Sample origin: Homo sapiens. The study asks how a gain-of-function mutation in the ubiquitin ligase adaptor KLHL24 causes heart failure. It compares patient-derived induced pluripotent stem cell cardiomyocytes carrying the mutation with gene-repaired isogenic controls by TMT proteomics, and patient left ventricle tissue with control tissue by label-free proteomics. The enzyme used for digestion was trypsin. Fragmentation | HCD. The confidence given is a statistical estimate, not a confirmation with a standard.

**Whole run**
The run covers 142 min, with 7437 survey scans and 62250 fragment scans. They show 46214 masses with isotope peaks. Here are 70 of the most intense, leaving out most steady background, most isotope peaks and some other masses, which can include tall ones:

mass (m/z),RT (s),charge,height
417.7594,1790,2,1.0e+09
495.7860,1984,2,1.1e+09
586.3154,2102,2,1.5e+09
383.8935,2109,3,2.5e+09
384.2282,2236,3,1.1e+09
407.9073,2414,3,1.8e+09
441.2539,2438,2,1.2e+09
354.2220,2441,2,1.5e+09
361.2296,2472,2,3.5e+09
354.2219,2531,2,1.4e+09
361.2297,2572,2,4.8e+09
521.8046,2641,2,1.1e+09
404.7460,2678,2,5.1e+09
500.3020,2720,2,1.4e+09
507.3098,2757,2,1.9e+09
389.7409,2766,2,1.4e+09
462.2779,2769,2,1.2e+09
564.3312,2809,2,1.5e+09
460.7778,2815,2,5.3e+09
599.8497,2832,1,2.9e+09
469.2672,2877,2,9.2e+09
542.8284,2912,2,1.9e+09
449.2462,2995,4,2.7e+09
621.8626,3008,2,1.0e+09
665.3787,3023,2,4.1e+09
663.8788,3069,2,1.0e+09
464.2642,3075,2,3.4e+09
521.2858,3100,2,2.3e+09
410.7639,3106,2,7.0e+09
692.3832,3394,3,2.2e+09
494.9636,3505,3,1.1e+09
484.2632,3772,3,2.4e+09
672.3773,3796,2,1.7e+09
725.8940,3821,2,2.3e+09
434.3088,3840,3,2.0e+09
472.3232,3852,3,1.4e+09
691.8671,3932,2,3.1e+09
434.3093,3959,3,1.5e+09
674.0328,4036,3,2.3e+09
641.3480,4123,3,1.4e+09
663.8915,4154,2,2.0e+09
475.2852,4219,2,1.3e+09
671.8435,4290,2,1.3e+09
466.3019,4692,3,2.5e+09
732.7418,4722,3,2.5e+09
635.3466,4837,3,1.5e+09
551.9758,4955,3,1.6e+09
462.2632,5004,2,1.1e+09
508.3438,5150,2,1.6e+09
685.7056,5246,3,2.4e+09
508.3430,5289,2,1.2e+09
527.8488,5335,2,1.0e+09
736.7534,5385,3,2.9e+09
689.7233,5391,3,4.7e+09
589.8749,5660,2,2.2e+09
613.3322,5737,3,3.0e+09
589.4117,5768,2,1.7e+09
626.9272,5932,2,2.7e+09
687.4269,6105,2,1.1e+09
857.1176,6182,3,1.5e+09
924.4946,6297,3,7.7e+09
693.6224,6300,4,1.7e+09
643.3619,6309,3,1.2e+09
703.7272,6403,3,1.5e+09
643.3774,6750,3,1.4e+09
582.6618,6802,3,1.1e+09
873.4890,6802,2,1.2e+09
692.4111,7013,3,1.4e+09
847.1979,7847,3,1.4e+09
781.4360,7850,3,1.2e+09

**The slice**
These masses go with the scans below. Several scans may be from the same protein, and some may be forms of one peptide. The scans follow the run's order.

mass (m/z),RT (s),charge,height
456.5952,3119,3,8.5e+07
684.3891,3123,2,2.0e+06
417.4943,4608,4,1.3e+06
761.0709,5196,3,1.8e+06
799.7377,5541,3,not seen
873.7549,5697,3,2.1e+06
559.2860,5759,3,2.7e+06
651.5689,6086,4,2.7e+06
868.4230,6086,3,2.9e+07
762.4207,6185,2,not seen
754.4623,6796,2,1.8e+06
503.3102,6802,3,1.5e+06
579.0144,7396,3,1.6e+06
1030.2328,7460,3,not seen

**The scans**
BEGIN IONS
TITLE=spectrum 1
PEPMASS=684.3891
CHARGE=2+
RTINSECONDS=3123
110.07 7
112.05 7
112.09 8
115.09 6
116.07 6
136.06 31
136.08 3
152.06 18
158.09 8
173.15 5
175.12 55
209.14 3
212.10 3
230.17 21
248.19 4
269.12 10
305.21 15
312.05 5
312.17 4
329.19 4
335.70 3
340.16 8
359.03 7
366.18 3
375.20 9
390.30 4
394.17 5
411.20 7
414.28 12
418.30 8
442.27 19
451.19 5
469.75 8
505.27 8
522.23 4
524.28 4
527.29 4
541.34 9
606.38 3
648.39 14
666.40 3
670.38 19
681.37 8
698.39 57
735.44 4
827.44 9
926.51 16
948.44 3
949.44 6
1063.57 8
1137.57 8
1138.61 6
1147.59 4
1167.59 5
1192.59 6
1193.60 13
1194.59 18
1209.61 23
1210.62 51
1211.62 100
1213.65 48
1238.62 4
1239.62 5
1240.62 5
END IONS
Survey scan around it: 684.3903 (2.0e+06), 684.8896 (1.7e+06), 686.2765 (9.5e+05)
Top hit: (tmtpro)-HVEPGNAAIR
Confidence: very strong
Peak assignments: 175.12 y1+ | 698.39 y7+ | 827.44 y8+ | 926.51 y9+ | 442.27 b1+ | 541.34 b2+ | 670.38 b3+ | 469.75 b6++ | 505.27 b7++ | 158.09 y1-NH3+ | 527.29 y5-NH3+ | 681.37 y7-NH3+ | 414.28 a1+ | 269.12 int(PGN) | 340.16 int(PGNA) | 411.20 int(PGNAA) | 524.28 int(PGNAAI) | 110.07 imm H | 112.09 imm R-NH3 | 305.21 tag ion

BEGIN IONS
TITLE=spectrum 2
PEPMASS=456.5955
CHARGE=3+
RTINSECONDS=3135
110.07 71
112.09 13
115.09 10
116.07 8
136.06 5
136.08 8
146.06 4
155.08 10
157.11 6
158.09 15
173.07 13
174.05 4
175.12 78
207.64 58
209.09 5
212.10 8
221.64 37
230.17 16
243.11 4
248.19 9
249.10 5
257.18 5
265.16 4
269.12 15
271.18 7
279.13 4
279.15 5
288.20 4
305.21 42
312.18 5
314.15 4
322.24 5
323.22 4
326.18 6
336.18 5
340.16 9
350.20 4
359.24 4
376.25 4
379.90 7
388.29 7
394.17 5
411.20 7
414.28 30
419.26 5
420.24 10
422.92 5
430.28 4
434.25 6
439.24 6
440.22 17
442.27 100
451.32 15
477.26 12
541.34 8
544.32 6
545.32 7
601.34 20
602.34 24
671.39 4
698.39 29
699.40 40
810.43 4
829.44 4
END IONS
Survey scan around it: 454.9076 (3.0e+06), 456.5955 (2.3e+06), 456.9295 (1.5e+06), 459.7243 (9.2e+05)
Same neutral mass as scan 1, at another charge and at about the same time. The peaks in common include scan 1's b1+, b2+, y1+ and y7+.
Top hit: (tmtpro)-HVEPGNAAIR
Confidence: very strong
Peak assignments: 175.12 y1+ | 288.20 y2+ | 359.24 y3+ | 430.28 y4+ | 544.32 y5+ | 601.34 y6+ | 698.39 y7+ | 442.27 b1+ | 221.64 b1++ | 541.34 b2+ | 271.18 b2++ | 157.11 y1-H2O+ | 158.09 y1-NH3+ | 414.28 a1+ | 155.08 int(PG) | 243.11 int(GNA) | 269.12 int(PGN) | 314.15 int(GNAA) | 340.16 int(PGNA) | 411.20 int(PGNAA) | 110.07 imm H | 112.09 imm R-NH3 | 305.21 tag ion

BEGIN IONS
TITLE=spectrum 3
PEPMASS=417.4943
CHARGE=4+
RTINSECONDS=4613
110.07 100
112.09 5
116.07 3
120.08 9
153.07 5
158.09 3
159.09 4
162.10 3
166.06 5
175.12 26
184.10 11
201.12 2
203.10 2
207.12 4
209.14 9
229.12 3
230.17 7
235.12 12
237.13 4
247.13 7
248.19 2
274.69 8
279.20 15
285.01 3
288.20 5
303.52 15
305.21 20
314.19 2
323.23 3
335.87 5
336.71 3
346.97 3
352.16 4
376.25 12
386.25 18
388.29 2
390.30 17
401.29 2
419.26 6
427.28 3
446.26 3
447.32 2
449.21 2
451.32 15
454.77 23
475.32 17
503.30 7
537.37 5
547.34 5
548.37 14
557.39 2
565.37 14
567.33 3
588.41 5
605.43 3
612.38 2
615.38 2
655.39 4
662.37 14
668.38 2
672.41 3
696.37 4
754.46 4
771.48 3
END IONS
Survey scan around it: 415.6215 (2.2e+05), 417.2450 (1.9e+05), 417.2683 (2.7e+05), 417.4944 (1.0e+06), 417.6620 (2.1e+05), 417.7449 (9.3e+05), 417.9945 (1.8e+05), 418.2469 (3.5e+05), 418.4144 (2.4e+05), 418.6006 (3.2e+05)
Top hit: (tmtpro)-LEDPHVDIIRR
Confidence: very strong
Peak assignments: 175.12 y1+ | 557.39 y4+ | 279.20 y4++ | 672.41 y5+ | 336.71 y5++ | 771.48 y6+ | 386.25 y6++ | 454.77 y7++ | 303.52 y7+++ | 503.30 y8++ | 335.87 y8+++ | 547.34 b2+ | 662.37 b3+ | 158.09 y1-NH3+ | 314.19 y2-NH3+ | 427.28 y3-NH3+ | 655.39 y5-NH3+ | 754.46 y6-NH3+ | 446.26 y7-NH3++ | 390.30 a1+ | 201.12 int(DI-CO) | 207.12 int(PH-CO) | 209.14 int(HV-CO) | 229.12 int(DI) | 235.12 int(PH) | 237.13 int(HV) | 352.16 int(HVD) | 449.21 int(DPHV) | 110.07 imm H | 112.09 imm R-NH3 | 305.21 tag ion

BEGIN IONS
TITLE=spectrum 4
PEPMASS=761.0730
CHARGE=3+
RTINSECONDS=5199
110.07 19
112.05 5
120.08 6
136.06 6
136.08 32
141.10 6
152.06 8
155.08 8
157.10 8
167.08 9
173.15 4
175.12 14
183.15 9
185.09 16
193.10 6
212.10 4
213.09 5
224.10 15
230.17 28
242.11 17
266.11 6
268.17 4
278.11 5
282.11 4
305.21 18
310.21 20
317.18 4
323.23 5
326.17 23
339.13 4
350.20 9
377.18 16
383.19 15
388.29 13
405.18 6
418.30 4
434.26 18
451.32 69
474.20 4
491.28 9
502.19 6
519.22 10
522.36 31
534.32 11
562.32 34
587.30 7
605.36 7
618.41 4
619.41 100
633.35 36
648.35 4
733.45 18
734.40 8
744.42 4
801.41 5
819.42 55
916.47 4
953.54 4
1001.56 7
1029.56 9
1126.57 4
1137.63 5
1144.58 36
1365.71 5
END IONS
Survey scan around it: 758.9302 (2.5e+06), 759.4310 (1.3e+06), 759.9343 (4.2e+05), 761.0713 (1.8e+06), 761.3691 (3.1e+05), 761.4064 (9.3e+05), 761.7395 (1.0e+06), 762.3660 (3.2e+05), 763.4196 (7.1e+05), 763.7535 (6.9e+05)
Top hit: (tmtpro)-EGAAEGPLDPSGYNPAK(tmtpro)
Confidence: very strong
Peak assignments: 451.32 y1+ | 522.36 y2+ | 619.41 y3+ | 310.21 y3++ | 733.45 y4+ | 953.54 y6+ | 1137.63 y8+ | 434.26 b1+ | 491.28 b2+ | 562.32 b3+ | 633.35 b4+ | 819.42 b6+ | 916.47 b7+ | 1029.56 b8+ | 1144.58 b9+ | 801.41 b6-H2O+ | 1126.57 b9-H2O+ | 534.32 a3+ | 605.36 a4+ | 1001.56 a8+ | 155.08 int(GP) | 157.10 int(PS-CO) | 167.08 int(PS-H2O) | 185.09 int(PS) | 212.10 int(NP) | 213.09 int(DP) | 224.10 int(PSG-H2O) | 242.11 int(PSG) | 268.17 int(GPL) | 278.11 int(YN) | 326.17 int(PLD) | 383.19 int(GPLD) | 405.18 int(PSGY) | 519.22 int(PSGYN) | 136.08 imm Y | 305.21 tag ion

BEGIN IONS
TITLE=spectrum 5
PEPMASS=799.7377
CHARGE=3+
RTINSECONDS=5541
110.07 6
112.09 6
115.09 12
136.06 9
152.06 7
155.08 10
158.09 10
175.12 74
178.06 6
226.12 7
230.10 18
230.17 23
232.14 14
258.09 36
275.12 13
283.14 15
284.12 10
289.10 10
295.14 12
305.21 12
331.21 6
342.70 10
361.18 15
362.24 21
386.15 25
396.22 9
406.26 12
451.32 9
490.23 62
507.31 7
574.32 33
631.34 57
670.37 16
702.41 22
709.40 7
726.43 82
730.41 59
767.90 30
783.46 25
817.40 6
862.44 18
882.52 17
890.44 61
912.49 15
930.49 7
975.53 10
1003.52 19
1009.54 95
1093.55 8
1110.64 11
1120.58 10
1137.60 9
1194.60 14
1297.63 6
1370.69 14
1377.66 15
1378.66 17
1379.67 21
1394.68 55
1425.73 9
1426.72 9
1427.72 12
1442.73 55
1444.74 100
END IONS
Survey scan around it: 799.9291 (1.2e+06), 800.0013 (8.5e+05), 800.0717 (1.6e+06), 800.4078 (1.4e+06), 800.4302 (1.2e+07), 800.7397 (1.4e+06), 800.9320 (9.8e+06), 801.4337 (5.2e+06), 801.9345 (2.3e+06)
Top hit: (tmtpro)-GPDGVC(cam)IPC(cam)QPGEPGQLVGR
Confidence: very strong
Peak assignments: 175.12 y1+ | 232.14 y2+ | 331.21 y3+ | 726.43 y7+ | 912.49 y9+ | 1009.54 y10+ | 1137.60 y11+ | 1297.63 y12+ | 1394.68 y13+ | 362.24 b1+ | 574.32 b3+ | 631.34 b4+ | 730.41 b5+ | 890.44 b6+ | 1003.52 b7+ | 158.09 y1-NH3+ | 709.40 y7-NH3+ | 1120.58 y11-NH3+ | 1377.66 y13-NH3+ | 702.41 a5+ | 862.44 a6+ | 975.53 a7+ | 155.08 int(PG) | 226.12 int(QP) | 230.10 int(PC(cam)-CO) | 258.09 int(PC(cam)) | 283.14 int(QPG) | 284.12 int(PGE) | 289.10 int(C(cam)Q) | 386.15 int(PC(cam)Q) | 396.22 int(PGQL) | 112.09 imm R-NH3 | 305.21 tag ion | 1378.66 y13-NH3+ isotope | 1379.67 y13-NH3+ 2nd isotope
Probably co-isolated: (tmtpro)-TTYLVLDEADR (2+, m/z 800.43): 361.18 y3+ | 490.23 y4+ | 507.31 b2+ | 670.37 b3+ | 783.46 b4+ | 817.40 y7+ | 882.52 b5+ | 930.49 y8+ | 1093.55 y9+ | 1110.64 b7+ | 1194.60 y10+

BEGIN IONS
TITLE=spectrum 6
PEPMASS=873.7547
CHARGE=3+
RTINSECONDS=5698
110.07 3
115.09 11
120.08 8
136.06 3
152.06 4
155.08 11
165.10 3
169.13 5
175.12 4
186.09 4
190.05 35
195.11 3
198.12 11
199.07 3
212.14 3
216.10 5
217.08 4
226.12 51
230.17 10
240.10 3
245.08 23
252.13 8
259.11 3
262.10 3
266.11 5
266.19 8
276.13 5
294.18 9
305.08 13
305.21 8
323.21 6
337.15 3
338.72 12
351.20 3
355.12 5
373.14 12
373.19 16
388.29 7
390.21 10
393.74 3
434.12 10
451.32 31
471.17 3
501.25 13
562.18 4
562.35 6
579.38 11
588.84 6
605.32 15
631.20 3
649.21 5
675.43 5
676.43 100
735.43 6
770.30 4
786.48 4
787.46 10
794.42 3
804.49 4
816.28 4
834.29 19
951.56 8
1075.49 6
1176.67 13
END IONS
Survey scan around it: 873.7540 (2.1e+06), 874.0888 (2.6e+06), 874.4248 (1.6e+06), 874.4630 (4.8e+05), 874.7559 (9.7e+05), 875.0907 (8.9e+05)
Top hit: (ac)-M(ox)DEQSQGMQGPPVPQFQPQK(tmtpro)
Confidence: very strong
Peak assignments: 451.32 y1+ | 579.38 y2+ | 676.43 y3+ | 338.72 y3++ | 804.49 y4+ | 951.56 y5+ | 1176.67 y7+ | 588.84 y7++ | 735.43 y10++ | 190.05 b1+ | 305.08 b2+ | 434.12 b3+ | 562.18 b4+ | 649.21 b5+ | 834.29 b7+ | 562.35 y2-NH3+ | 786.48 y4-H2O+ | 787.46 y4-NH3+ | 631.20 b5-H2O+ | 770.30 b7-CH4SO+ | 816.28 b7-H2O+ | 155.08 int(GP) | 186.09 int(QG) | 195.11 int(PP) | 198.12 int(PQ-CO) | 216.10 int(QS) | 217.08 int(DE-CO) | 226.12 int(PQ) | 245.08 int(DE) | 252.13 int(GPP) | 276.13 int(QF) | 294.18 int(PPV) | 351.20 int(GPPV) | 355.12 int(DEQ-H2O) | 373.14 int(DEQ) | 373.19 int(PQF) | 501.25 int(PQFQ) | 120.08 imm F | 305.21 tag ion

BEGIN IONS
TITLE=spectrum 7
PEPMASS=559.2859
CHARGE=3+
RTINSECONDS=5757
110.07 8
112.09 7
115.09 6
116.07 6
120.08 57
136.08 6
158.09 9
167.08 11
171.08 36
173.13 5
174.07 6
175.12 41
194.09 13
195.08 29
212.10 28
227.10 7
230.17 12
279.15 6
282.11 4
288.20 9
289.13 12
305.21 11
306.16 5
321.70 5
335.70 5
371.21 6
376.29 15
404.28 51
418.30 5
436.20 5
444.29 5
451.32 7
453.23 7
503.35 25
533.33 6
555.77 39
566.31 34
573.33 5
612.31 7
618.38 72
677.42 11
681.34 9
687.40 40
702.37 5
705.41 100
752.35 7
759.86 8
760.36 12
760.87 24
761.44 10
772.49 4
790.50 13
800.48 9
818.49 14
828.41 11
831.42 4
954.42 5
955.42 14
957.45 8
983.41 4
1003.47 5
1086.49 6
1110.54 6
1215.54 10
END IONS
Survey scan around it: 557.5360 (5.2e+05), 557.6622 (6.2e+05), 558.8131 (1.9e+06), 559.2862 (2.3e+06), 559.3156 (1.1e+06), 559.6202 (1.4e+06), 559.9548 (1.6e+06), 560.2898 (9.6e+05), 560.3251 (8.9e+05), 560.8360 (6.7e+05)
Top hit: (tmtpro)-REEEFDLFMR
Confidence: very strong
Peak assignments: 175.12 y1+ | 306.16 y2+ | 453.23 y3+ | 566.31 y4+ | 681.34 y5+ | 828.41 y6+ | 957.45 y7+ | 1086.49 y8+ | 1215.54 y9+ | 1110.54 b6+ | 555.77 b6++ | 612.31 b7++ | 158.09 y1-NH3+ | 289.13 y2-NH3+ | 436.20 y3-NH3+ | 573.33 b2-NH3+ | 702.37 b3-NH3+ | 831.42 b4-NH3+ | 112.09 imm R-NH3 | 120.08 imm F | 305.21 tag ion

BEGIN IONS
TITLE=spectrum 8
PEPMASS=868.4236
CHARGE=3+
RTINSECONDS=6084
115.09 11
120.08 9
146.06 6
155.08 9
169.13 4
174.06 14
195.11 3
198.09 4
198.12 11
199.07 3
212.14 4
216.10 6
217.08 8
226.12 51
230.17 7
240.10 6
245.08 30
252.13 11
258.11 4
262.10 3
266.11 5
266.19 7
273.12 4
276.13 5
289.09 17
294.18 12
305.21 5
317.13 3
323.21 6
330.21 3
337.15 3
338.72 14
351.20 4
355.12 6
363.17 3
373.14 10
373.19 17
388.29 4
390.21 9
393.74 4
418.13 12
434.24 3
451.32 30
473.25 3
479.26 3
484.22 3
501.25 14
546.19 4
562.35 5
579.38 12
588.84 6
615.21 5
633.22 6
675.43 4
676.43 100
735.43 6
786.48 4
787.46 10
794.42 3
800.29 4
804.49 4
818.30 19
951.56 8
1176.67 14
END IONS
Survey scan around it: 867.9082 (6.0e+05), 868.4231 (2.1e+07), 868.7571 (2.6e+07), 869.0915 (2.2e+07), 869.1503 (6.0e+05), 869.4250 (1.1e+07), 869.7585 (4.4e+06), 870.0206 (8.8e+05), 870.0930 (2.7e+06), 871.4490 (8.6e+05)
Compared with scan 6, the neutral mass is about 15.99 Da lighter. The peaks in common include scan 6's y2+, y3+, y3++, y4+, y5+, y7+, y7++ and y10++. Shifted by that mass: that scan's b1+ to 174.06, b2+ to 289.09, b3+ to 418.13, b4+ to 546.19, b5+ to 633.22.
Top hit: (ac)-MDEQSQGMQGPPVPQFQPQK(tmtpro)
Confidence: very strong
Peak assignments: 451.32 y1+ | 579.38 y2+ | 676.43 y3+ | 338.72 y3++ | 804.49 y4+ | 951.56 y5+ | 1176.67 y7+ | 588.84 y7++ | 735.43 y10++ | 174.06 b1+ | 289.09 b2+ | 418.13 b3+ | 546.19 b4+ | 633.22 b5+ | 818.30 b7+ | 562.35 y2-NH3+ | 330.21 y3-NH3++ | 786.48 y4-H2O+ | 787.46 y4-NH3+ | 615.21 b5-H2O+ | 800.29 b7-H2O+ | 146.06 a1+ | 155.08 int(GP) | 195.11 int(PP) | 198.09 int(QS-H2O) | 198.12 int(PQ-CO) | 216.10 int(QS) | 217.08 int(DE-CO) | 226.12 int(PQ) | 240.10 int(EQ-H2O) | 245.08 int(DE) | 252.13 int(GPP) | 258.11 int(EQ) | 273.12 int(SQG) | 276.13 int(QF) | 294.18 int(PPV) | 317.13 int(QGM) | 351.20 int(GPPV) | 355.12 int(DEQ-H2O) | 373.14 int(DEQ) | 373.19 int(PQF) | 501.25 int(PQFQ) | 120.08 imm F | 305.21 tag ion

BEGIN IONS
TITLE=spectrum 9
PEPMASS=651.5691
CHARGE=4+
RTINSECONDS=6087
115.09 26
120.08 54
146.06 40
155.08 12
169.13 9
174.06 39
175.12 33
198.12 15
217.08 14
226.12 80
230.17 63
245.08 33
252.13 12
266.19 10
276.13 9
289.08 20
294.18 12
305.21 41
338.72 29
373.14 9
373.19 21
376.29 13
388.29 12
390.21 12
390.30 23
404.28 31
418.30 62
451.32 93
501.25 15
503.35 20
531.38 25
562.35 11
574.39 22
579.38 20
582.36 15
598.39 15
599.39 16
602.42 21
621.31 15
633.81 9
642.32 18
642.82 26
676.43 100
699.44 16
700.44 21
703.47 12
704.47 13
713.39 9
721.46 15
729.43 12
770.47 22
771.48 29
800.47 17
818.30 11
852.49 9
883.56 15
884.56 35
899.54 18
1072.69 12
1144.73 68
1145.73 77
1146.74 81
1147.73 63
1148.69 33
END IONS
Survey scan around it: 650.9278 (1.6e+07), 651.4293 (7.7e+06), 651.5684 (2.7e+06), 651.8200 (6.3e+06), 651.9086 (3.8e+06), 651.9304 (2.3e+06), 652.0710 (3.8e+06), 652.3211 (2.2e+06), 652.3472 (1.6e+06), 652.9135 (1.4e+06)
The same neutral mass as scan 8, at another charge and at about the same time. Recurring here: scan 8's b1+, b2+, b7+, y1+, y2+, y3+ and y3++.
Top hit: (ac)-MDEQSQGMQGPPVPQFQPQK(tmtpro)
Confidence: strong
Peak assignments: 451.32 y1+ | 579.38 y2+ | 676.43 y3+ | 338.72 y3++ | 174.06 b1+ | 289.08 b2+ | 818.30 b7+ | 562.35 y2-NH3+ | 146.06 a1+ | 252.13 int(GPP) | 294.18 int(PPV) | 373.14 int(DEQ) | 373.19 int(PQF) | 501.25 int(PQFQ) | 120.08 imm F | 305.21 tag ion

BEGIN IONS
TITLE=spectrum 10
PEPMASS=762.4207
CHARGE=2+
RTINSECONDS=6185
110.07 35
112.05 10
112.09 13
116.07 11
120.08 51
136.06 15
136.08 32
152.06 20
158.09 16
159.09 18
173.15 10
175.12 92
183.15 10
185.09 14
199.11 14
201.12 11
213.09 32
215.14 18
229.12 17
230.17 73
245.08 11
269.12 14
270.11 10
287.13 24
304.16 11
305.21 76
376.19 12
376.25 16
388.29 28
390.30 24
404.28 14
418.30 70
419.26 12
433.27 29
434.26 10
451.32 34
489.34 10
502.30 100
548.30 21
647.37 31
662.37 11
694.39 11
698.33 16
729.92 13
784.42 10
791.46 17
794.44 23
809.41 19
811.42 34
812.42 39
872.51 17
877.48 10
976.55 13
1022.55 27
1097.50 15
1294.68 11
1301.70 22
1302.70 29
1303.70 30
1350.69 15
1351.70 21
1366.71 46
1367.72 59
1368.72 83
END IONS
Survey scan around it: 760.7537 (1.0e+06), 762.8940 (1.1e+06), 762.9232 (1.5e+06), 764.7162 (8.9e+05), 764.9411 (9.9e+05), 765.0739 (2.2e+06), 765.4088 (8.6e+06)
Top hit: (tmtpro)-NEVFLDVVER
Confidence: very strong
Peak assignments: 175.12 y1+ | 304.16 y2+ | 502.30 y4+ | 877.48 y7+ | 976.55 y8+ | 419.26 b1+ | 548.30 b2+ | 647.37 b3+ | 794.44 b4+ | 1022.55 b6+ | 158.09 y1-NH3+ | 287.13 y2-NH3+ | 376.19 int(EVF) | 112.09 imm R-NH3 | 120.08 imm F | 305.21 tag ion

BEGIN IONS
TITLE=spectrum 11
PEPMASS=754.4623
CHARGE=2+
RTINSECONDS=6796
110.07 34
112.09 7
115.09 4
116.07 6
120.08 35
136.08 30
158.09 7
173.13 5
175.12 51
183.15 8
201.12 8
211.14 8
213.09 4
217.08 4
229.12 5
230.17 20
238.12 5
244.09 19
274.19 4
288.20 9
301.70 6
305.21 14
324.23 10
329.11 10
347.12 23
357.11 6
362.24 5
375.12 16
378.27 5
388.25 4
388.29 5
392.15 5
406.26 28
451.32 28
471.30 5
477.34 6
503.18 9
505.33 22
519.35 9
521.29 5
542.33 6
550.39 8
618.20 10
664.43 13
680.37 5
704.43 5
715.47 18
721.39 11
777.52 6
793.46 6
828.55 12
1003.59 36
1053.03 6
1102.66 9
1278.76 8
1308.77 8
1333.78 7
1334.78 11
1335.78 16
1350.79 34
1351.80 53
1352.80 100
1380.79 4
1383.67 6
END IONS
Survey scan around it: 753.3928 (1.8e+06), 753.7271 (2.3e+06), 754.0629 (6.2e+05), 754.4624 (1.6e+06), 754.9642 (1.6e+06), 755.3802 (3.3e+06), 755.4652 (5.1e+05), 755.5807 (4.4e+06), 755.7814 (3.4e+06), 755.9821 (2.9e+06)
Top hit: (tmtpro)-TVPILFASTVR
Confidence: very strong
Peak assignments: 175.12 y1+ | 274.19 y2+ | 680.37 y6+ | 793.46 y7+ | 1003.59 y9+ | 1102.66 y10+ | 406.26 b1+ | 505.33 b2+ | 715.47 b4+ | 828.55 b5+ | 158.09 y1-NH3+ | 378.27 a1+ | 477.34 a2+ | 324.23 int(PIL) | 471.30 int(PILF) | 542.33 int(PILFA) | 112.09 imm R-NH3 | 120.08 imm F | 305.21 tag ion

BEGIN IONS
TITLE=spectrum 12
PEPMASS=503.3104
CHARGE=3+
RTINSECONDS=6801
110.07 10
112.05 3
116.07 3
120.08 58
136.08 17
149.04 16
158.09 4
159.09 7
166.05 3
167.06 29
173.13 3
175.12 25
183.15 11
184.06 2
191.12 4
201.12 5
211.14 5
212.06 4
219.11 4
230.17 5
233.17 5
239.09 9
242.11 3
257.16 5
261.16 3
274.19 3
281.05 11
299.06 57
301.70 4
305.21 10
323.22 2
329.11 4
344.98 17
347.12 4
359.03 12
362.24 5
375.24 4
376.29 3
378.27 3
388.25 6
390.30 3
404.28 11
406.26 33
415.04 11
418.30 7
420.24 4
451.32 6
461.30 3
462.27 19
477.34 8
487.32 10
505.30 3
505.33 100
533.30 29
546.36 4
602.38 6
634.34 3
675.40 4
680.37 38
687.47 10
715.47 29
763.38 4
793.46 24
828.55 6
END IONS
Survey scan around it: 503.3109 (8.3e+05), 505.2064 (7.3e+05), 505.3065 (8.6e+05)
Same neutral mass as scan 11, at another charge and at about the same time. The peaks in common include that scan's b1+, b2+, b4+, b5+, y1+, y2+, y6+ and y7+.
Top hit: (tmtpro)-TVPILFASTVR
Confidence: very strong
Peak assignments: 175.12 y1+ | 274.19 y2+ | 375.24 y3+ | 462.27 y4+ | 533.30 y5+ | 680.37 y6+ | 793.46 y7+ | 406.26 b1+ | 505.33 b2+ | 602.38 b3+ | 715.47 b4+ | 828.55 b5+ | 158.09 y1-NH3+ | 257.16 y2-NH3+ | 487.32 b2-H2O+ | 378.27 a1+ | 477.34 a2+ | 687.47 a4+ | 173.13 int(TV-CO) | 183.15 int(PI-CO) | 191.12 int(FA-CO) | 201.12 int(TV) | 211.14 int(PI) | 219.11 int(FA) | 233.17 int(LF-CO) | 261.16 int(LF) | 120.08 imm F | 305.21 tag ion

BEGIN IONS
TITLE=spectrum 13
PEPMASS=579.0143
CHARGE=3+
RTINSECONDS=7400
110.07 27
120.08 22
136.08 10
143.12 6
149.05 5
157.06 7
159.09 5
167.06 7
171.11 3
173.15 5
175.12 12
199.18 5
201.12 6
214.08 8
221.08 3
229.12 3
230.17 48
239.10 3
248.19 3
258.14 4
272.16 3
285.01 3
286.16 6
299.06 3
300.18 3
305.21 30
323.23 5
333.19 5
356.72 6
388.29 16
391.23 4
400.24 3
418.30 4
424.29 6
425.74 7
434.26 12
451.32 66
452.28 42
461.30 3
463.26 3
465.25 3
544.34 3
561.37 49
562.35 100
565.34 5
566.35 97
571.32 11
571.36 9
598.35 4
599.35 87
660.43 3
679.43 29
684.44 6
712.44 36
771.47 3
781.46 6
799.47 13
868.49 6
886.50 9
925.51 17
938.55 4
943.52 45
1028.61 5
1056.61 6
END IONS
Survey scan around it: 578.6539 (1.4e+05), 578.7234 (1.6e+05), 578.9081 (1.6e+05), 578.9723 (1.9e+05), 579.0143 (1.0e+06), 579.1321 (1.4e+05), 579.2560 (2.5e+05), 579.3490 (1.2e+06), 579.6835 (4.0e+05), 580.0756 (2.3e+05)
Top hit: (tmtpro)-FFLSSGLIDK(tmtpro)
Confidence: very strong
Peak assignments: 451.32 y1+ | 566.35 y2+ | 679.43 y3+ | 452.28 b1+ | 599.35 b2+ | 712.44 b3+ | 799.47 b4+ | 886.50 b5+ | 943.52 b6+ | 1056.61 b7+ | 781.46 b4-H2O+ | 868.49 b5-H2O+ | 925.51 b6-H2O+ | 424.29 a1+ | 571.36 a2+ | 684.44 a3+ | 771.47 a4+ | 1028.61 a7+ | 143.12 int(GL-CO) | 171.11 int(GL) | 201.12 int(LS) | 229.12 int(ID) | 258.14 int(SGL) | 120.08 imm F | 305.21 tag ion

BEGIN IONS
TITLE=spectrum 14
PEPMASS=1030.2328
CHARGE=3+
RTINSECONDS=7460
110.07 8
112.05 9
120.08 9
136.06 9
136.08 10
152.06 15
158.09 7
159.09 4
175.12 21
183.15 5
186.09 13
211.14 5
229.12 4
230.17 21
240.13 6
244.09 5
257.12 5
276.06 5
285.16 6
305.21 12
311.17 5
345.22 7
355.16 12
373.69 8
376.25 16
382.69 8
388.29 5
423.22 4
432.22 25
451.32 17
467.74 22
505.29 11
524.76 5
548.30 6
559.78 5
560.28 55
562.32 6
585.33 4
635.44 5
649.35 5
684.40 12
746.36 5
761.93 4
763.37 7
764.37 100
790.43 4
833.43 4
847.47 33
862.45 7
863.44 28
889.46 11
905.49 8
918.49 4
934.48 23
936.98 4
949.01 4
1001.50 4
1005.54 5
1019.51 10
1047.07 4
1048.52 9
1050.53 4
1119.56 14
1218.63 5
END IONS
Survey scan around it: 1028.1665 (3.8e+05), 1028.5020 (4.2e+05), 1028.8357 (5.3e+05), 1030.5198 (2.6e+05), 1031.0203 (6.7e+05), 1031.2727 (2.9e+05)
Top hit: (tmtpro)-QDLEQPDRVDMLQEPLLEALK(tmtpro)
Confidence: strong
Peak assignments: 451.32 y1+ | 635.44 y3+ | 548.30 b2+ | 790.43 b4+ | 918.49 b5+ | 936.98 b13++ | 1001.50 b14++ | 1218.63 b18-H2O++ | 305.21 tag ion

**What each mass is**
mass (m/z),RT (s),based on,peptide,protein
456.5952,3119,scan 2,(tmtpro)-HVEPGNAAIR,HAGH
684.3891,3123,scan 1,(tmtpro)-HVEPGNAAIR,HAGH
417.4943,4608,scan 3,(tmtpro)-LEDPHVDIIRR,TMEM43
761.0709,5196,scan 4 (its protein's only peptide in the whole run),(tmtpro)-EGAAEGPLDPSGYNPAK(tmtpro),LIG1 (rests on one peptide)
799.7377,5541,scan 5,(tmtpro)-GPDGVC(cam)IPC(cam)QPGEPGQLVGR,SLC27A4
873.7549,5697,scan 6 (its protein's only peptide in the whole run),(ac)-M(ox)DEQSQGMQGPPVPQFQPQK(tmtpro),NEK7 (rests on one peptide)
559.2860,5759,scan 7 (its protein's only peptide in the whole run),(tmtpro)-REEEFDLFMR,SMARCA2 (rests on one peptide)
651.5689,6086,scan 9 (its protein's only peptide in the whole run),(ac)-MDEQSQGMQGPPVPQFQPQK(tmtpro),NEK7 (rests on one peptide)
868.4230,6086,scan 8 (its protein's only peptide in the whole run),(ac)-MDEQSQGMQGPPVPQFQPQK(tmtpro),NEK7 (rests on one peptide)
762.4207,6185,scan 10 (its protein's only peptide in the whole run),(tmtpro)-NEVFLDVVER,AP4M1 (rests on one peptide)
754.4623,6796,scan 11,(tmtpro)-TVPILFASTVR,SLC27A4
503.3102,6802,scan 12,(tmtpro)-TVPILFASTVR,SLC27A4
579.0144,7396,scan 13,(tmtpro)-FFLSSGLIDK(tmtpro),TMEM43
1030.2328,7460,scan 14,(tmtpro)-QDLEQPDRVDMLQEPLLEALK(tmtpro),RARA

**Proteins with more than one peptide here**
- Scans 3 and 13: 2 peptides of Transmembrane protein 43 (TMEM43, Q9BTV4). These scans cover residues 190-199 and 211-221 of its 400 residues.
- Scans 5, 11 and 12: 2 peptides of Long-chain fatty acid transport protein 4 (SLC27A4, Q6P1M0). These scans cover residues 75-85 and 431-450 of its 643 residues.